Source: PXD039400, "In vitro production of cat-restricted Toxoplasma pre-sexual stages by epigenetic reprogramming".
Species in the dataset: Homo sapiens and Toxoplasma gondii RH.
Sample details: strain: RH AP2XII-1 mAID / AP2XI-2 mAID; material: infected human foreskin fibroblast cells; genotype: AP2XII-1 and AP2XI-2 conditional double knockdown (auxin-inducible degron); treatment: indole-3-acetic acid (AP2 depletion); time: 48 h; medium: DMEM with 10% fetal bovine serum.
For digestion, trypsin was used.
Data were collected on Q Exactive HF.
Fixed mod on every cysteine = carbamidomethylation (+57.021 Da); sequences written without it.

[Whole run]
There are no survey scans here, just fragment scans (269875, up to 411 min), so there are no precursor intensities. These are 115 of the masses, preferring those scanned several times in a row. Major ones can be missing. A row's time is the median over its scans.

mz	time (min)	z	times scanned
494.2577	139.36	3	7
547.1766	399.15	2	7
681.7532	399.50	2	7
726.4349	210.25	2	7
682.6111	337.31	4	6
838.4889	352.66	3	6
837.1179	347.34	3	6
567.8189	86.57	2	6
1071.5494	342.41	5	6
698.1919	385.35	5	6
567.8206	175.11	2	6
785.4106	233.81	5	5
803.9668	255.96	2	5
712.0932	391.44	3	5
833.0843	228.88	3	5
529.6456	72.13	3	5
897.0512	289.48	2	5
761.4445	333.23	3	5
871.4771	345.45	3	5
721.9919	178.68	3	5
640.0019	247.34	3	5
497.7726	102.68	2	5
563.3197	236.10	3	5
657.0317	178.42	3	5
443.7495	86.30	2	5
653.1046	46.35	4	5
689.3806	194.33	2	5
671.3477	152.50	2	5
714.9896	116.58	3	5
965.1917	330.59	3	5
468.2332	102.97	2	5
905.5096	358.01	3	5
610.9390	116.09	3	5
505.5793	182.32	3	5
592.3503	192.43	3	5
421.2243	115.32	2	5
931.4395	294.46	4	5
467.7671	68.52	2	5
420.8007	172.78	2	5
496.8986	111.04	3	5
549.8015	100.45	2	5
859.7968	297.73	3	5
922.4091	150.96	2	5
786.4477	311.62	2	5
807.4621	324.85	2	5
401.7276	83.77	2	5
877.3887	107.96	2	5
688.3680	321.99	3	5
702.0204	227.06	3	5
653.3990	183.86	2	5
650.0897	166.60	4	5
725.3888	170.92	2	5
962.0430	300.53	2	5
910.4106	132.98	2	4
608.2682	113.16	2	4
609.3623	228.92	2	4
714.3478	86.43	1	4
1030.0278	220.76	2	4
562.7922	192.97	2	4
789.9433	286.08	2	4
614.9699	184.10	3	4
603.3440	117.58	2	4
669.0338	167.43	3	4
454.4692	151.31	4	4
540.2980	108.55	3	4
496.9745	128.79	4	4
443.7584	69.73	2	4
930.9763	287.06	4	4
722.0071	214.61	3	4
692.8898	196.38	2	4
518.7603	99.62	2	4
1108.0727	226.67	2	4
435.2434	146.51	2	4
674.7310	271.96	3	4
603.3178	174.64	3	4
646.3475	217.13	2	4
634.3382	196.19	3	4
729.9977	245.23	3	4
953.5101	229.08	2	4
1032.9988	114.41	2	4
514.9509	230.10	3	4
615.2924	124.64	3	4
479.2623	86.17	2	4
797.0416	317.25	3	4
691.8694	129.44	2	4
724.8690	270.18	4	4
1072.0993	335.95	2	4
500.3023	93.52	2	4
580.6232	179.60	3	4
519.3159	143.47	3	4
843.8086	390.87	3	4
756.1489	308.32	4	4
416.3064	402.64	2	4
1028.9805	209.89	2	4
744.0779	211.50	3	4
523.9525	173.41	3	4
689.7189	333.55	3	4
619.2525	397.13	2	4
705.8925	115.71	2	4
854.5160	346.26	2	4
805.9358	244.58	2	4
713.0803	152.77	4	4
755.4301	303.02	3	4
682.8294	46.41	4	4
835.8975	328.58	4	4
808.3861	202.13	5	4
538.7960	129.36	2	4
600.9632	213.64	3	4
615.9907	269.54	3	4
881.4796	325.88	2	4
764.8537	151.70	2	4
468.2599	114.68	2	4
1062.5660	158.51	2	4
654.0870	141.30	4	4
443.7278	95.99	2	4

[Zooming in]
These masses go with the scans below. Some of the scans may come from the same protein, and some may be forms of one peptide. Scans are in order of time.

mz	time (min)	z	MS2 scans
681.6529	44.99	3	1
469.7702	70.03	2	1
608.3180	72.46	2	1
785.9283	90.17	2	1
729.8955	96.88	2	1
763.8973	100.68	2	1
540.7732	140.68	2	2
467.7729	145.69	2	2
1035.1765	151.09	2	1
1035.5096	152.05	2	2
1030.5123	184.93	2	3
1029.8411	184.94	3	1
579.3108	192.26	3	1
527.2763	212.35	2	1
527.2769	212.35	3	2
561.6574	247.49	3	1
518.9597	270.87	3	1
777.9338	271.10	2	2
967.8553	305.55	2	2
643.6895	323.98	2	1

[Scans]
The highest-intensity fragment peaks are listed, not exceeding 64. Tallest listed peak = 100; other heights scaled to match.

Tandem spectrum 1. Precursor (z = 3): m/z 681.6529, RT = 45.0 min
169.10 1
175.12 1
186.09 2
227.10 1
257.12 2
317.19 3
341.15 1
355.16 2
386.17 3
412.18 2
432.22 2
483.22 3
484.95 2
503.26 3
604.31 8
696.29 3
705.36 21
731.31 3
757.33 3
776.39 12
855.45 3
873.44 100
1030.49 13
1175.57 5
What each peak is: 175.12 is y1+ +R, 317.19 is y3+ +AA, 432.22 is y4+ +D, 503.26 is y5+ +A, 604.31 is y6+ +T, 705.36 is y7+ +T, 776.39 is y8+ +A, 873.44 is y9+ +P, 1175.57 is y13+, 186.09 is b2+ +AN, 257.12 is b3+ +A, 386.17 is b4+ +E, 483.22 is b5+ +P, 169.10 is int. AP, 227.10 is int. EP, 355.16 is int. PEQ, 412.18 is int. NAEP
Best candidate: ANAEPEQGAGSSAPATTADAAR, probability 99%

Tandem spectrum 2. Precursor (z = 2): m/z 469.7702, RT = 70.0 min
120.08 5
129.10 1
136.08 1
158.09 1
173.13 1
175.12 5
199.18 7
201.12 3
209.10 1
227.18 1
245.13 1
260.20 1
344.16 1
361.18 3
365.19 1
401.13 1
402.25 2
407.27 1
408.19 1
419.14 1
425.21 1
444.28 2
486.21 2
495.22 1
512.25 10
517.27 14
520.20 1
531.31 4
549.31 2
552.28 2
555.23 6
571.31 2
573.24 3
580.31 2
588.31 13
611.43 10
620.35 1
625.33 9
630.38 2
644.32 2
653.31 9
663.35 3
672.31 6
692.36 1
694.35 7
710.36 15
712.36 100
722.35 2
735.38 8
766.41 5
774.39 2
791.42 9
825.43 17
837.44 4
What each peak is: 175.12 is y1+ +R, 425.21 is y3+ +YS, 512.25 is y4+ +S, 625.33 is y5+ +L, 712.36 is y6+ +S, 227.18 is b2+ +LI, 158.09 is y1-NH3+, 245.13 is y2-NH3+, 408.19 is y3-NH3+, 495.22 is y4-NH3+, 694.35 is y6-H2O+, 199.18 is a2+, 173.13 is int. IS-CO, 201.12 is int. IS, 136.08 is Y immonium
Best candidate: LISLSYSR, probability 99%

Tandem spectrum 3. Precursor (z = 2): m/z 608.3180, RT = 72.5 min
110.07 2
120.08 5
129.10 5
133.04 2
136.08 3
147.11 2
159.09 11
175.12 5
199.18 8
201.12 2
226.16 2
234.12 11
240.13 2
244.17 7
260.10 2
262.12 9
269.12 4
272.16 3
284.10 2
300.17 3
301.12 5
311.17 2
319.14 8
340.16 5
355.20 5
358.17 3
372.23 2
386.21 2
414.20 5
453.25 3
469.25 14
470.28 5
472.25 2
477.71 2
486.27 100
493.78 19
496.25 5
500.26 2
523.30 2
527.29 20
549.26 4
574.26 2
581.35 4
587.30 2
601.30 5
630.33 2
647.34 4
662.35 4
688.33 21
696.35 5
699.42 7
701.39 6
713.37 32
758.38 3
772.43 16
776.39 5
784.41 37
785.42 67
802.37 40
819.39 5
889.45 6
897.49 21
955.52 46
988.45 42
What each peak is: 147.11 is y1+ +K, 486.27 is y5+, 688.33 is y7+ +SD, 802.37 is y8+ +N, 988.45 is y9+ +W, 527.29 is b4+, 129.10 is y1-H2O+, 201.12 is y2-NH3+, 199.18 is a2+, 269.12 is int. PGN, 340.16 is int. PGNA, 159.09 is W immonium
Best candidate: LLWNSDPGNAK at M+1, probability 99%

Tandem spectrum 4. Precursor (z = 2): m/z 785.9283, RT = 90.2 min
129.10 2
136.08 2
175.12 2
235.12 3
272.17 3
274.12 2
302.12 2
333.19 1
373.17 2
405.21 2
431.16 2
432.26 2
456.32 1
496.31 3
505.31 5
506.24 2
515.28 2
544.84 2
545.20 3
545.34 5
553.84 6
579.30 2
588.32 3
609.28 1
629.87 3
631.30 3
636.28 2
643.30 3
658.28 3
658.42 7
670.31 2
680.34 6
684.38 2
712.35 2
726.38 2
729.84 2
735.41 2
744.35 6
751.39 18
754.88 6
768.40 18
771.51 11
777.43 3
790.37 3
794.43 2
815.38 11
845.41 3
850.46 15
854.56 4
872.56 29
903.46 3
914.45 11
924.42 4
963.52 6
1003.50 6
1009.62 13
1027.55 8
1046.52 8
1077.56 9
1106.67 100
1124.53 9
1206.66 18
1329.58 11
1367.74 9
What each peak is: 175.12 is y1+ +R, 333.19 is y3+ +AS, 432.26 is y4+ +V, 545.34 is y5+ +L, 658.42 is y6+ +L, 771.51 is y7+ +L, 872.56 is y8+ +T, 1009.62 is y9+ +H, 505.31 is y9++, 1106.67 is y10+ +P, 553.84 is y10++, 1367.74 is y12+ +CT, 684.38 is y12++, 854.56 is y8-H2O+, 496.31 is y9-H2O++, 544.84 is y10-H2O++, 726.38 is y13-NH3++, 235.12 is int. PH
Best candidate: TTCTPHTLLLVASR at M+1, probability 99%

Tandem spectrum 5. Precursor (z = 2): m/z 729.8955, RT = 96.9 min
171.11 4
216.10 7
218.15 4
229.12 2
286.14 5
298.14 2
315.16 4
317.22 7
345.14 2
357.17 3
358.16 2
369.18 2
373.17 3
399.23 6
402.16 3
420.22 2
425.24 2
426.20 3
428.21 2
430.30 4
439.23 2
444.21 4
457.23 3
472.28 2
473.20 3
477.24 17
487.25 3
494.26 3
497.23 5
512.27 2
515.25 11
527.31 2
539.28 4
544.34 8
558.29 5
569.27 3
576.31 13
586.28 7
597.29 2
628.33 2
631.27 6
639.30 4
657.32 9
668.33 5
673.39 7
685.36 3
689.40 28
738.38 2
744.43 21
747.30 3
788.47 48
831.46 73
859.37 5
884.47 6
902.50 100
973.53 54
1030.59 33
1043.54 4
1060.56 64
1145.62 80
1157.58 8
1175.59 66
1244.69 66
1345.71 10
What each peak is: 218.15 is y2+ +AK, 317.22 is y3+ +V, 430.30 is y4+ +I, 544.34 is y5+ +N, 673.39 is y6+ +E, 744.43 is y7+ +A, 831.46 is y8+ +S, 902.50 is y9+ +A, 973.53 is y10+ +A, 1060.56 is y11+ +S, 1175.59 is y12+ +D, 1345.71 is y14+ +GL, 171.11 is b2+ +LG, 399.23 is b4+ +LD, 628.33 is b7+ +SAA, 1043.54 is y11-NH3+, 1157.58 is y12-H2O+, 539.28 is b6-H2O+, 229.12 is int. LD, 286.14 is int. GLD, 345.14 is int. DSAA, 357.17 is int. ENI, 373.17 is int. GLDS, 402.16 is int. SAEN, 428.21 is int. AENI
Best candidate: LGLDSAASAENIVAK, probability 99%

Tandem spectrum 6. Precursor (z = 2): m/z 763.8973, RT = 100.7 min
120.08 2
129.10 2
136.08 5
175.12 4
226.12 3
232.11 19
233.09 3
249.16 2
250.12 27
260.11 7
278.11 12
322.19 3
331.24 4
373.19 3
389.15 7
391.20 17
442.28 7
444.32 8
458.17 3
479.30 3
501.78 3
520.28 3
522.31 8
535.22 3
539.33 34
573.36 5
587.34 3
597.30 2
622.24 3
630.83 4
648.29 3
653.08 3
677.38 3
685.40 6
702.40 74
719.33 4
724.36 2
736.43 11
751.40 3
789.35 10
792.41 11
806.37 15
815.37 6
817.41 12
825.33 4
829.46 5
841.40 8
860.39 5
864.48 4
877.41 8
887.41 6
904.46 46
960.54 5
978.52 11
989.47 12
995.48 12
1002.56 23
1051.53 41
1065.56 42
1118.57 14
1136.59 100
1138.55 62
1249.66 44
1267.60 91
What each peak is: 331.24 is y3+ +ALK, 444.32 is y4+ +L, 573.36 is y5+ +E, 736.43 is y6+ +Y, 864.48 is y7+ +Q, 978.52 is y8+ +N, 1065.56 is y9+ +S, 1136.59 is y10+ +A, 1249.66 is y11+ +I, 278.11 is b2+ +NY, 391.20 is b3+ +I, 1267.60 is b11+, 129.10 is y1-H2O+, 1118.57 is y10-H2O+, 260.11 is b2-H2O+, 373.19 is b3-H2O+, 250.12 is a2+, 535.22 is int. NQYE, 136.08 is Y immonium
Best candidate: NYIASNQYELALK, probability 99%

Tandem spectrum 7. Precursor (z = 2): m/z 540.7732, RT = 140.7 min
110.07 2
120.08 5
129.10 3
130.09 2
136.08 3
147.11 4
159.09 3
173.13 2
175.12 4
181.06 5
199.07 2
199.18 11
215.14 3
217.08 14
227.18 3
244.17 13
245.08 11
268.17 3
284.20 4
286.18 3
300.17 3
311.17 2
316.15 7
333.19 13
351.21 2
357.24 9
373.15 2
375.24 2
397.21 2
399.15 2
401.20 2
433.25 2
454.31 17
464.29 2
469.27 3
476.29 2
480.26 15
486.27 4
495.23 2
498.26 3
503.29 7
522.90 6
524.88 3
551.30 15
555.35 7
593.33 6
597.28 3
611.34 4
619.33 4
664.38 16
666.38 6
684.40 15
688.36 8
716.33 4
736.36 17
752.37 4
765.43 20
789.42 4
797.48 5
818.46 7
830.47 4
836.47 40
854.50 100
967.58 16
What each peak is: 147.11 is y1+ +K, 333.19 is y2+ +W, 480.26 is y3+ +F, 551.30 is y4+ +A, 664.38 is y5+ +L, 765.43 is y6+ +T, 836.47 is y7+ +A, 245.08 is b2+ +DE, 129.10 is y1-H2O+, 130.09 is y1-NH3+, 818.46 is y7-H2O+, 399.15 is b4-H2O+, 217.08 is a2+, 268.17 is int. ATL-H2O, 286.18 is int. ATL, 433.25 is int. TLAF, 120.08 is F immonium, 159.09 is W immonium
Best candidate: DEATLAFWK, probability 99%
Another precursor seems to contribute: LLGIETPLPK (2+), giving 227.18 is b2+, 244.17 is y2+, 284.20 is b3+, 454.31 is y4+, 555.35 is y5+, 684.40 is y6+, 797.48 is y7+, 854.50 is y8+, 967.58 is y9+

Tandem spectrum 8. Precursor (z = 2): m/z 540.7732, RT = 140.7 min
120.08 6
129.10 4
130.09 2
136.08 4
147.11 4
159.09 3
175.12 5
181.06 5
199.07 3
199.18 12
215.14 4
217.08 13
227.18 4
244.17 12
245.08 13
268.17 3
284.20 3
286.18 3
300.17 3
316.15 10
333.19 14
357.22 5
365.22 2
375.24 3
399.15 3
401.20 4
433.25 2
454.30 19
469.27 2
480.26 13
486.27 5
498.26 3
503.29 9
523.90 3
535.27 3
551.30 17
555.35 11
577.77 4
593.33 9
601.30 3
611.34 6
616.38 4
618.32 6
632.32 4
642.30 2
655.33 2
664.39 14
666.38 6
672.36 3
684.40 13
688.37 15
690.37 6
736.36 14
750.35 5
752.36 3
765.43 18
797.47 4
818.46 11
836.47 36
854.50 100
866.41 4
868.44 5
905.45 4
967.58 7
Same precursor as scan 7 and at about the same time. Recurring here: scan 7's b2+, y1+, y2+, y3+, y4+, y5+, y6+ and y7+.
What each peak is: 147.11 is y1+ +K, 333.19 is y2+ +W, 480.26 is y3+ +F, 551.30 is y4+ +A, 664.39 is y5+ +L, 765.43 is y6+ +T, 836.47 is y7+ +A, 245.08 is b2+ +DE, 129.10 is y1-H2O+, 130.09 is y1-NH3+, 818.46 is y7-H2O+, 399.15 is b4-H2O+, 217.08 is a2+, 268.17 is int. ATL-H2O, 286.18 is int. ATL, 433.25 is int. TLAF, 120.08 is F immonium, 159.09 is W immonium
Best candidate: DEATLAFWK, probability 99%
Another precursor seems to contribute: LLGIETPLPK (2+), giving 227.18 is b2+, 244.17 is y2+, 284.20 is b3+, 454.30 is y4+, 555.35 is y5+, 854.50 is y8+, 967.58 is y9+

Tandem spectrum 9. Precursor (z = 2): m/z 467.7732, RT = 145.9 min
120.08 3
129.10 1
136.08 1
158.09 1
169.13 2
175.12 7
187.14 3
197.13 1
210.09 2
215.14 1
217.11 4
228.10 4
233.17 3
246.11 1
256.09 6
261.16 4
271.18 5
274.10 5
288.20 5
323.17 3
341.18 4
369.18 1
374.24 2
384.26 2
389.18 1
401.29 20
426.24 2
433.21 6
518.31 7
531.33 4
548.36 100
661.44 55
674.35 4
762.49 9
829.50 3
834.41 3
What each peak is: 175.12 is y1+ +R, 288.20 is y2+ +I, 401.29 is y3+ +L, 548.36 is y4+ +F, 661.44 is y5+ +L, 762.49 is y6+ +T, 274.10 is b3+ +DGT, 158.09 is y1-NH3+, 271.18 is y2-NH3+, 384.26 is y3-NH3+, 531.33 is y4-NH3+, 256.09 is b3-H2O+, 369.18 is b4-H2O+, 246.11 is a3+, 187.14 is int. TL-CO, 197.13 is int. TL-H2O, 215.14 is int. TL, 233.17 is int. LF-CO, 261.16 is int. LF, 374.24 is int. LFL, 120.08 is F immonium
Best candidate: DGTLFLIR, probability 99%

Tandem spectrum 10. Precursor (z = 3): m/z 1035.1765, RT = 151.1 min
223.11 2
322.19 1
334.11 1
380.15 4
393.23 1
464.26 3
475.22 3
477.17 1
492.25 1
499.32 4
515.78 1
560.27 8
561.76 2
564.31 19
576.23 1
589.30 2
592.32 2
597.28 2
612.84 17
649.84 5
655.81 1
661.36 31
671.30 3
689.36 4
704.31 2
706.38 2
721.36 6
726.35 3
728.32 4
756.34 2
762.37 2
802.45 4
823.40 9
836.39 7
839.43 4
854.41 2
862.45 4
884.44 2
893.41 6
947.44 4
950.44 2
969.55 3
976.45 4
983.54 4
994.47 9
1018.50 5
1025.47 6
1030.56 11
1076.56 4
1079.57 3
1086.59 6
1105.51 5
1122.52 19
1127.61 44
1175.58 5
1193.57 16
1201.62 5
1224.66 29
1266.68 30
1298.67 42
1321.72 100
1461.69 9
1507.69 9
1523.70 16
What each peak is: 499.32 is y5+, 1030.56 is y10+, 515.78 is y10++, 1127.61 is y11+ +P, 564.31 is y11++, 1224.66 is y12+ +P, 612.84 is y12++, 1321.72 is y13+ +P, 661.36 is y13++, 322.19 is b3+ +ALH, 393.23 is b4+ +A, 464.26 is b5+ +A, 592.32 is b7+ +GA, 721.36 is b8+ +E, 836.39 is b9+ +D, 893.41 is b10+ +G, 994.47 is b11+ +T, 1122.52 is b12+ +Q, 561.76 is b12++, 1193.57 is b13+ +A, 597.28 is b13++, 728.32 is b15++ +M[+15.9949]D, 976.45 is b11-H2O+, 1105.51 is b12-NH3+, 334.11 is int. AM[+15.9949]D, 477.17 is int. M[+15.9949]DVD, 492.25 is int. PPPAE, 589.30 is int. PPPPAE
Best candidate: ALHAAGAEDGTQAM[+15.9949]DVDIPPPPAESFPLAAK, probability 99%

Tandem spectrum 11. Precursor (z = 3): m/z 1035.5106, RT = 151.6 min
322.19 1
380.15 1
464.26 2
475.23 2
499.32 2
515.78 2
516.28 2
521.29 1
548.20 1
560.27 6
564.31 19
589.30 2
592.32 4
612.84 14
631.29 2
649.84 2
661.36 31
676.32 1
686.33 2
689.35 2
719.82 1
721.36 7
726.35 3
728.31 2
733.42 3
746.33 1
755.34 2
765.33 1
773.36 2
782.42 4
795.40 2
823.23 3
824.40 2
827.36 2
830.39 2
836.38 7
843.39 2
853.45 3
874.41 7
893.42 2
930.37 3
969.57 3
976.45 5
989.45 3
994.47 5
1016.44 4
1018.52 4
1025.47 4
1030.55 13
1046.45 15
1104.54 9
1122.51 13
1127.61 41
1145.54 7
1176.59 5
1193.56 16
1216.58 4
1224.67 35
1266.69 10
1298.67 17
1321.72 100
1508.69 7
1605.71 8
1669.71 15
What each peak is: 499.32 is y5+, 733.42 is y7+ +SF, 1030.55 is y10+ +PAE, 515.78 is y10++, 1127.61 is y11+ +P, 564.31 is y11++, 1224.67 is y12+ +P, 612.84 is y12++, 1321.72 is y13+ +P, 661.36 is y13++, 322.19 is b3+ +ALH, 464.26 is b5+ +AA, 521.29 is b6+ +G, 592.32 is b7+ +A, 721.36 is b8+ +E, 836.38 is b9+ +D, 893.42 is b10+ +G, 994.47 is b11+ +T, 1122.51 is b12+ +Q, 1193.56 is b13+ +A, 728.31 is b15++ +M[+15.9949]D, 1669.71 is b17+ +VD, 976.45 is b11-H2O+, 1605.71 is b17-CH4SO+, 589.30 is int. PPPPAE, 516.28 is y10++ M+1
Best candidate: ALHAAGAEDGTQAM[+15.9949]DVDIPPPPAESFPLAAK at M+1, probability 99%

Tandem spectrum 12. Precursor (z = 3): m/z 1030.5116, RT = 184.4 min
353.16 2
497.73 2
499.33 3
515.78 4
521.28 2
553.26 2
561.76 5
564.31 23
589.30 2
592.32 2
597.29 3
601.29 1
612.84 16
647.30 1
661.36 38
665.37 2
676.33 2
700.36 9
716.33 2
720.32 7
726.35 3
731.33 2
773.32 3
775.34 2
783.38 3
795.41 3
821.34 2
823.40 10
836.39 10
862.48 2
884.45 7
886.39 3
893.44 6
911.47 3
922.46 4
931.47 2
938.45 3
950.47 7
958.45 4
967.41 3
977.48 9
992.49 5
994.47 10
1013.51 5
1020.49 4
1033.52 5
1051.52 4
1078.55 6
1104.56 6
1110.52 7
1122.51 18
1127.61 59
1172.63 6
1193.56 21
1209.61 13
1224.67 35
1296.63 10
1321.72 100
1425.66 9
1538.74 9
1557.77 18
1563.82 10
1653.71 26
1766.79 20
What each peak is: 499.33 is y5+, 862.48 is y8+ +ESF, 515.78 is y10++ +PA, 1127.61 is y11+ +P, 564.31 is y11++, 1224.67 is y12+ +P, 612.84 is y12++, 1321.72 is y13+ +P, 661.36 is y13++, 521.28 is b6+, 592.32 is b7+ +A, 836.39 is b9+ +ED, 994.47 is b11+ +GT, 497.73 is b11++, 1122.51 is b12+ +Q, 561.76 is b12++, 1193.56 is b13+ +A, 597.29 is b13++, 720.32 is b15++ +MD, 1653.71 is b17+ +VD, 1766.79 is b18+ +I, 553.26 is b12-NH3++, 1020.49 is b21-H2O++
Best candidate: ALHAAGAEDGTQAMDVDIPPPPAESFPLAAK at M+2, probability 90%

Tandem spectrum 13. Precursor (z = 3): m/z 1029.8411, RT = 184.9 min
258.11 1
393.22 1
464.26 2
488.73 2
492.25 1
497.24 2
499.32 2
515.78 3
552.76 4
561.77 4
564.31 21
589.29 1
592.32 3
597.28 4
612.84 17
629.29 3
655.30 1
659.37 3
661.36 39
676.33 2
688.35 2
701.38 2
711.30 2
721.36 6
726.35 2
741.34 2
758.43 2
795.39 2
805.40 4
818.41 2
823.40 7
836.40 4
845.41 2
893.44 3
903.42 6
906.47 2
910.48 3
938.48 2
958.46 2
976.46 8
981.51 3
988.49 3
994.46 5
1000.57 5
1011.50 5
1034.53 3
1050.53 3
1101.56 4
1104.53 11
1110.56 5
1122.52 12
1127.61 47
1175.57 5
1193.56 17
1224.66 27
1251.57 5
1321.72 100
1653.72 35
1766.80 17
Against scan 10, the neutral mass is about 16.01 Da lighter. Recurring here: that scan's y5+, y10++, y11+, y11++, y12+, y12++, y13+ and y13++.
What each peak is: 499.32 is y5+, 515.78 is y10++, 1127.61 is y11+ +P, 564.31 is y11++, 1224.66 is y12+ +P, 612.84 is y12++, 1321.72 is y13+ +P, 661.36 is y13++, 393.22 is b4+, 464.26 is b5+ +A, 592.32 is b7+ +GA, 721.36 is b8+ +E, 836.40 is b9+ +D, 994.46 is b11+ +GT, 1122.52 is b12+ +Q, 561.77 is b12++, 1193.56 is b13+ +A, 597.28 is b13++, 1653.72 is b17+, 1766.80 is b18+ +I, 1175.57 is y23-NH3++, 976.46 is b11-H2O+, 488.73 is b11-H2O++, 1104.53 is b12-H2O+, 552.76 is b12-H2O++, 711.30 is b15-H2O++, 258.11 is int. GAE, 629.29 is int. PPAESF
Best candidate: ALHAAGAEDGTQAMDVDIPPPPAESFPLAAK, probability 90%

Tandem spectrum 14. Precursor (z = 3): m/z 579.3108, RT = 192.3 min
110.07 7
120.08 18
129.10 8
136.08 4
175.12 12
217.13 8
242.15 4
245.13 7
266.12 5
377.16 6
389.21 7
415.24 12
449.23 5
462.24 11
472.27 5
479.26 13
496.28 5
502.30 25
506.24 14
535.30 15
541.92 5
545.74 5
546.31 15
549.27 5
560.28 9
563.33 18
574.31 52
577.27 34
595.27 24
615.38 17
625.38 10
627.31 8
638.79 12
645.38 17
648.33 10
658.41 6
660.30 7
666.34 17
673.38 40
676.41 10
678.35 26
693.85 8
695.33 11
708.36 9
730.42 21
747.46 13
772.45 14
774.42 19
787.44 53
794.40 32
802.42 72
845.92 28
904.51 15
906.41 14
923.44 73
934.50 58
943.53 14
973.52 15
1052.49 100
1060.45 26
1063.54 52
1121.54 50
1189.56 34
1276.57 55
What each peak is: 175.12 is y1+ +R, 389.21 is y3+ +VD, 502.30 is y4+ +L, 615.38 is y5+ +L, 730.42 is y6+ +D, 787.44 is y7+ +G, 934.50 is y8+ +F, 1063.54 is y9+ +E, 574.31 is b5+, 673.38 is b6+ +V, 802.42 is b7+ +E, 1121.54 is b10+ +FGD, 708.36 is y13-NH3++, 645.38 is a6+, 774.42 is a7+, 120.08 is F immonium
Best candidate: RFAQAVEFGDLLVDR, probability 99%

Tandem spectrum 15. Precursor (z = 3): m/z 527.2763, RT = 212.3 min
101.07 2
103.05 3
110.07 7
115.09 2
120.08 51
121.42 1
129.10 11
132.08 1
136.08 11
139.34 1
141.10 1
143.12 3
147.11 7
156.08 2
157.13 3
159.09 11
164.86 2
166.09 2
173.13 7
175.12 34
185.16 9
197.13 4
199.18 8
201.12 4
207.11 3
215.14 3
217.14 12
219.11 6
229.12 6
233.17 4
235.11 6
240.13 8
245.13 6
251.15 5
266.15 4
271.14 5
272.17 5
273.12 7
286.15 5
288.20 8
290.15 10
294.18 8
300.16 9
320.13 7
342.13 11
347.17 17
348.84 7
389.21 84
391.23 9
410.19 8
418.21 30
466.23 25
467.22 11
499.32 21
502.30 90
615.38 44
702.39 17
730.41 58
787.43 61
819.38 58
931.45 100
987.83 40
Compared with scan 14, the neutral mass is about 156.10 Da lighter. Shared peaks include that scan's y1+, y3+, y4+, y5+, y6+ and y7+. Shifted by that mass: scan 14's b5+ to 418.21 (b4+ here).
What each peak is: 175.12 is y1+ +R, 290.15 is y2+ +D, 389.21 is y3+ +V, 502.30 is y4+ +L, 615.38 is y5+ +L, 730.41 is y6+ +D, 787.43 is y7+ +G, 219.11 is b2+ +FA, 347.17 is b3+ +Q, 418.21 is b4+ +A, 273.12 is y2-NH3+, 201.12 is int. VE-CO, 229.12 is int. VE, 271.14 is int. AQA, 300.16 is int. AVE, 320.13 is int. FGD, 101.07 is Q immonium, 120.08 is F immonium
Best candidate: FAQAVEFGDLLVDR, probability 99%

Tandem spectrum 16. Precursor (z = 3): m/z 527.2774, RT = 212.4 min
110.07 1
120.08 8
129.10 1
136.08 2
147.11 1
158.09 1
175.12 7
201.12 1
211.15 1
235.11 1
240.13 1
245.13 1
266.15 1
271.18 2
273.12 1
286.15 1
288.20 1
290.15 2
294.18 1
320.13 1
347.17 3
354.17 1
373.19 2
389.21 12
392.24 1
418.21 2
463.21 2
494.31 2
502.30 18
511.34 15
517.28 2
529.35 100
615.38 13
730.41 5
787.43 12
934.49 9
The same precursor as scan 15 and at about the same time. The peaks in common include that scan's b4+, y1+, y2+, y3+, y4+, y5+, y6+ and y7+.
What each peak is: 175.12 is y1+ +R, 290.15 is y2+ +D, 389.21 is y3+ +V, 502.30 is y4+ +L, 615.38 is y5+ +L, 730.41 is y6+ +D, 787.43 is y7+ +G, 934.49 is y8+ +F, 347.17 is b3+ +FAQ, 418.21 is b4+ +A, 517.28 is b5+ +V, 158.09 is y1-NH3+, 273.12 is y2-NH3+, 320.13 is int. FGD, 120.08 is F immonium
Best candidate: FAQAVEFGDLLVDR, probability 99%

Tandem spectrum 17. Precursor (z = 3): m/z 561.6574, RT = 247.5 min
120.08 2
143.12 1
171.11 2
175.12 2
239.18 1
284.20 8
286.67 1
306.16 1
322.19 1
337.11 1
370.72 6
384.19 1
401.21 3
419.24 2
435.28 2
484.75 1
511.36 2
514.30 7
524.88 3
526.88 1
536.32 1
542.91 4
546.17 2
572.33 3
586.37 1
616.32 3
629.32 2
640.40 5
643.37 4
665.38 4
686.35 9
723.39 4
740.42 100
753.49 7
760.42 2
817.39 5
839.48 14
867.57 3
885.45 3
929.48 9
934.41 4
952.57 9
What each peak is: 175.12 is y1+ +R, 401.21 is y3+ +PE, 514.30 is y4+ +I, 629.32 is y5+ +D, 686.35 is y6+ +G, 817.39 is y7+ +M, 511.36 is b5+, 640.40 is b6+ +E, 753.49 is b7+ +L, 384.19 is y3-NH3+, 306.16 is y5-H2O++
Best candidate: KAIVVELLMGDIPER, probability 99%

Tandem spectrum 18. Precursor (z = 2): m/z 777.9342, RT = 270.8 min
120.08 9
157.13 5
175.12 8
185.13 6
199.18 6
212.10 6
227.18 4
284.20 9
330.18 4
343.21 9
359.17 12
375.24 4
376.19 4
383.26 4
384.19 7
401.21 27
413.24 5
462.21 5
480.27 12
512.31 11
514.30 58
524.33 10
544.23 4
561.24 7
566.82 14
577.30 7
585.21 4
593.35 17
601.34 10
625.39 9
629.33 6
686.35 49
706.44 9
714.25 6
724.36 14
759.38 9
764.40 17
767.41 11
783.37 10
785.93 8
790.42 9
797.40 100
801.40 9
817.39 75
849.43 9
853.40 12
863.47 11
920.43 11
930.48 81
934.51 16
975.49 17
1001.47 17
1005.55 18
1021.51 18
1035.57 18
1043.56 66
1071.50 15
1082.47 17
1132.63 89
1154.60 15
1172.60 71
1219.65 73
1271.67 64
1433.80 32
Relative to scan 17, the neutral mass is about 128.10 Da lighter. The peaks in common include scan 17's y1+, y3+, y4+, y5+, y6+ and y7+. Shifted by that mass: scan 17's b5+ to 383.26 (b4+ here), b6+ to 512.31 (b5+ here), b7+ to 625.39 (b6+ here).
What each peak is: 175.12 is y1+ +R, 401.21 is y3+ +PE, 514.30 is y4+ +I, 629.33 is y5+ +D, 686.35 is y6+ +G, 817.39 is y7+ +M, 930.48 is y8+ +L, 1043.56 is y9+ +L, 1172.60 is y10+ +E, 1271.67 is y11+ +V, 185.13 is b2+ +AI, 284.20 is b3+ +V, 383.26 is b4+ +V, 512.31 is b5+ +E, 625.39 is b6+ +L, 384.19 is y3-NH3+, 1154.60 is y10-H2O+, 157.13 is a2+
Best candidate: AIVVELLMGDIPER, probability 99%
Another precursor seems to contribute: LLPNFMAITLSPSNQIIHPAR (3+), giving 227.18 is b2+, 343.21 is y3+, 480.27 is y4+, 593.35 is y5+, 706.44 is y6+, 1035.57 is y9+, 1132.63 is y10+, 1219.65 is y11+

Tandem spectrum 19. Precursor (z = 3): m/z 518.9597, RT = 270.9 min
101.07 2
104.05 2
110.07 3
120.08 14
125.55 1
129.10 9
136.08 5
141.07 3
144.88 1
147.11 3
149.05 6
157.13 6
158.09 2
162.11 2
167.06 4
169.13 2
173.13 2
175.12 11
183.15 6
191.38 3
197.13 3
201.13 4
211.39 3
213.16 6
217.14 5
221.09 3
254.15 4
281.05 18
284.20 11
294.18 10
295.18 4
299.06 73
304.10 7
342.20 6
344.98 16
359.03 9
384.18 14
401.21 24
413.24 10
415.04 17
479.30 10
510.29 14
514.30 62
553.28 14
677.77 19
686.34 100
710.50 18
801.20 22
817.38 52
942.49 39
The same neutral mass as scan 18, in a different charge state and at about the same time. The peaks in common include that scan's b3+, y1+, y3+, y4+, y6+ and y7+.
What each peak is: 175.12 is y1+ +R, 401.21 is y3+ +PE, 514.30 is y4+ +I, 686.34 is y6+ +GD, 817.38 is y7+ +M, 284.20 is b3+ +AIV, 158.09 is y1-NH3+, 384.18 is y3-NH3+, 157.13 is a2+, 213.16 is int. IV, 304.10 is int. MGD, 342.20 is int. VEL, 104.05 is M immonium
Best candidate: AIVVELLMGDIPER, probability 90%

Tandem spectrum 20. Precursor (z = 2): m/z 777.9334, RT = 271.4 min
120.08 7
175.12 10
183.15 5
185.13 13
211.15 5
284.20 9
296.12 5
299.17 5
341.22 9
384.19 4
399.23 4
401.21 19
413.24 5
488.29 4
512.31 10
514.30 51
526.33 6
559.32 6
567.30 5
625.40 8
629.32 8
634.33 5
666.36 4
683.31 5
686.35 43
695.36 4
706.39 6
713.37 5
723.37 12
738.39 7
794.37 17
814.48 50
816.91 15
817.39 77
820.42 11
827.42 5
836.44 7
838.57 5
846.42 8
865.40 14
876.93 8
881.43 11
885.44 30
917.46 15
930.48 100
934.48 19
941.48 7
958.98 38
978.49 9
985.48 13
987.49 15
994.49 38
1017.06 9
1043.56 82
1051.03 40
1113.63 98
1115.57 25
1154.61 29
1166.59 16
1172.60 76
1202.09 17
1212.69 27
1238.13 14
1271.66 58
Same precursor as scan 18. Shared peaks include scan 18's y4+, y5+, y6+, y7+, y8+, y9+, y10+ and y11+.
What each peak is: 175.12 is y1+ +R, 401.21 is y3+ +PE, 514.30 is y4+ +I, 629.32 is y5+ +D, 686.35 is y6+ +G, 817.39 is y7+ +M, 930.48 is y8+ +L, 1043.56 is y9+ +L, 1172.60 is y10+ +E, 1271.66 is y11+ +V, 284.20 is b3+ +AIV, 512.31 is b5+ +VE, 625.40 is b6+ +L, 384.19 is y3-NH3+, 183.15 is int. IP-CO, 211.15 is int. IP
Best candidate: AIVVELLMGDIPER, probability 99%

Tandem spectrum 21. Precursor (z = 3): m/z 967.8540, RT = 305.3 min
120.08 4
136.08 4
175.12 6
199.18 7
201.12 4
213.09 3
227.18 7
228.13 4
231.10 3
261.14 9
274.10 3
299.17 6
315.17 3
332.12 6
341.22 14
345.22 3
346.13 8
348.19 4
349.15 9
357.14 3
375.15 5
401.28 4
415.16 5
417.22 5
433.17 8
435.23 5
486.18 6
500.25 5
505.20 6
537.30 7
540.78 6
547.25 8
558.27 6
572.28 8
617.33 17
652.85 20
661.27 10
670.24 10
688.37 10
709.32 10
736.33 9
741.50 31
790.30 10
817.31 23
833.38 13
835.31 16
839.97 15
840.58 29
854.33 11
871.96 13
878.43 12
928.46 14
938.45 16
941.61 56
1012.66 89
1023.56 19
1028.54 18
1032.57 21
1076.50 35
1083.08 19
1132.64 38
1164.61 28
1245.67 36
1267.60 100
What each peak is: 175.12 is y1+ +R, 401.28 is y3+ +LL, 741.50 is y6+ +LNL, 840.58 is y7+ +V, 941.61 is y8+ +T, 1012.66 is y9+ +A, 1028.54 is y18++, 1245.67 is y22++, 227.18 is b2+ +LL, 341.22 is b3+ +N, 1032.57 is b10+, 199.18 is a2+, 299.17 is int. LNA, 349.15 is int. NAY, 435.23 is int. AYTV, 136.08 is Y immonium
Best candidate: LLNAYTVASVQHDTM[+15.9949]TQATVLNLLLR, probability 90%

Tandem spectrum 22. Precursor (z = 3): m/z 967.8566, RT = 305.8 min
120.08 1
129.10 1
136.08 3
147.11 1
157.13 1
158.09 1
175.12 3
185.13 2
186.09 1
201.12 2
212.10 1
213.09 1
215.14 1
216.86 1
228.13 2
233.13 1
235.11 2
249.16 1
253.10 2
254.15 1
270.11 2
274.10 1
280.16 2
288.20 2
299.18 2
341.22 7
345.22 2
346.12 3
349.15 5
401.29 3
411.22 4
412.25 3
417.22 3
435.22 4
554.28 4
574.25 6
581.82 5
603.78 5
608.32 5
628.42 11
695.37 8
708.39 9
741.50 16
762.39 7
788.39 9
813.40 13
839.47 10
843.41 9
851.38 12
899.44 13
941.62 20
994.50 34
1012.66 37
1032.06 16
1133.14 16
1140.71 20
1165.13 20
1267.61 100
Same precursor as scan 21. The peaks in common include that scan's b3+, y1+, y3+, y6+, y8+ and y9+.
What each peak is: 175.12 is y1+ +R, 288.20 is y2+ +L, 401.29 is y3+ +L, 628.42 is y5+ +NL, 741.50 is y6+ +L, 941.62 is y8+ +TV, 1012.66 is y9+ +A, 1140.71 is y10+ +Q, 341.22 is b3+ +LLN, 412.25 is b4+ +A, 158.09 is y1-NH3+, 349.15 is int. NAY, 435.22 is int. AYTV, 136.08 is Y immonium
Best candidate: LLNAYTVASVQHDTM[+15.9949]TQATVLNLLLR, probability 90%

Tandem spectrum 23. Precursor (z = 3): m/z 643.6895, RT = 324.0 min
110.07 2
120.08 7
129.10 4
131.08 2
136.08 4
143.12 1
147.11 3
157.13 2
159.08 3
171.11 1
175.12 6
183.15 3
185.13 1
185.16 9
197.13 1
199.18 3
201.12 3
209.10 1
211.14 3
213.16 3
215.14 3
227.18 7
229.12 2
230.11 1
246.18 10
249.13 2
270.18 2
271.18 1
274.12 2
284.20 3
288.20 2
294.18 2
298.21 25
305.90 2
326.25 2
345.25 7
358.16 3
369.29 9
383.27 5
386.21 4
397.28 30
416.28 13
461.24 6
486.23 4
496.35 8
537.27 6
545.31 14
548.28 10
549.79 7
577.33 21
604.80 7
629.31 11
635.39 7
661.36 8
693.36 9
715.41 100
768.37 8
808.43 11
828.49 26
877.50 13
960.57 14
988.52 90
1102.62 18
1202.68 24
What each peak is: 175.12 is y1+ +R, 288.20 is y2+ +L, 545.31 is y4+ +EQ, 715.41 is y6+ +AV, 828.49 is y7+ +I, 988.52 is y8+ +C, 159.08 is b2+ +SA, 230.11 is b3+ +A, 271.18 is y2-NH3+, 131.08 is a2+, 143.12 is int. AV-CO, 157.13 is int. IA-CO, 171.11 is int. AV, 183.15 is int. PL-CO, 185.13 is int. IA, 197.13 is int. LT-H2O, 199.18 is int. LL-CO, 201.12 is int. VE-CO, 211.14 is int. PL, 215.14 is int. LT, 227.18 is int. LL, 229.12 is int. VE, 274.12 is int. LC, 284.20 is int. IAV
Best candidate: SAASSPLLTLCIAVEQLR, probability 99%

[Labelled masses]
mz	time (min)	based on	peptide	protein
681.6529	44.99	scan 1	ANAEPEQGAGSSAPATTADAAR	26S proteasome non-ATPase regulatory subunit,putative (A0A0F7V7L5)
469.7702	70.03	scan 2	LISLSYSR	26S proteasome non-ATPase regulatory subunit,putative (A0A0F7V7L5)
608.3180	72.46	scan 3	LLWNSDPGNAK at M+1	26S proteasome non-ATPase regulatory subunit,putative (A0A0F7V7L5)
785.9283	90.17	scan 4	TTCTPHTLLLVASR at M+1	26S proteasome non-ATPase regulatory subunit,putative (A0A0F7V7L5)
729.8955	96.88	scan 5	LGLDSAASAENIVAK	26S proteasome non-ATPase regulatory subunit,putative (A0A0F7V7L5)
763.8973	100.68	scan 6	NYIASNQYELALK	26S proteasome non-ATPase regulatory subunit,putative (A0A0F7V7L5)
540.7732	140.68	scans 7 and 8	DEATLAFWK	26S proteasome non-ATPase regulatory subunit,putative (A0A0F7V7L5)
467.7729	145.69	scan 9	DGTLFLIR	26S proteasome non-ATPase regulatory subunit,putative (A0A0F7V7L5)
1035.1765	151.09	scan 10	ALHAAGAEDGTQAM[+15.9949]DVDIPPPPAESFPLAAK	26S proteasome non-ATPase regulatory subunit,putative (A0A0F7V7L5)
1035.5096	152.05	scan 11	ALHAAGAEDGTQAM[+15.9949]DVDIPPPPAESFPLAAK at M+1	26S proteasome non-ATPase regulatory subunit,putative (A0A0F7V7L5)
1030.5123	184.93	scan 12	ALHAAGAEDGTQAMDVDIPPPPAESFPLAAK at M+2	26S proteasome non-ATPase regulatory subunit,putative (A0A0F7V7L5)
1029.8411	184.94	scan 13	ALHAAGAEDGTQAMDVDIPPPPAESFPLAAK	26S proteasome non-ATPase regulatory subunit,putative (A0A0F7V7L5)
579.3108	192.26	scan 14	RFAQAVEFGDLLVDR	26S proteasome non-ATPase regulatory subunit,putative (A0A0F7V7L5)
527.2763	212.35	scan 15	FAQAVEFGDLLVDR	26S proteasome non-ATPase regulatory subunit,putative (A0A0F7V7L5)
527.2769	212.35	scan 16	FAQAVEFGDLLVDR	26S proteasome non-ATPase regulatory subunit,putative (A0A0F7V7L5)
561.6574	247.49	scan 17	KAIVVELLMGDIPER	26S proteasome non-ATPase regulatory subunit,putative (A0A0F7V7L5)
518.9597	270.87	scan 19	AIVVELLMGDIPER	26S proteasome non-ATPase regulatory subunit,putative (A0A0F7V7L5)
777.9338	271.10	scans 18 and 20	AIVVELLMGDIPER	26S proteasome non-ATPase regulatory subunit,putative (A0A0F7V7L5)
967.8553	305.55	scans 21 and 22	LLNAYTVASVQHDTM[+15.9949]TQATVLNLLLR	26S proteasome non-ATPase regulatory subunit,putative (A0A0F7V7L5)
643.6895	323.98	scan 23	SAASSPLLTLCIAVEQLR	26S proteasome non-ATPase regulatory subunit,putative (A0A0F7V7L5)

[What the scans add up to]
- Scans 1, 2, 3, 4, 5, 6, 7, 8, 9, 10, 11, 12, 13, 14, 15, 16, 17, 18, 19, 20, 21, 22 and 23: 15 peptides of 26S proteasome non-ATPase regulatory subunit,putative (BN1205_085340, A0A0F7V7L5, Toxoplasma gondii). These scans cover residues 529-546, 569-615, 619-627, 632-662, 688-702, 757-795, 860-874, 918-925, 938-945 and 955-969 of its 1066 residues.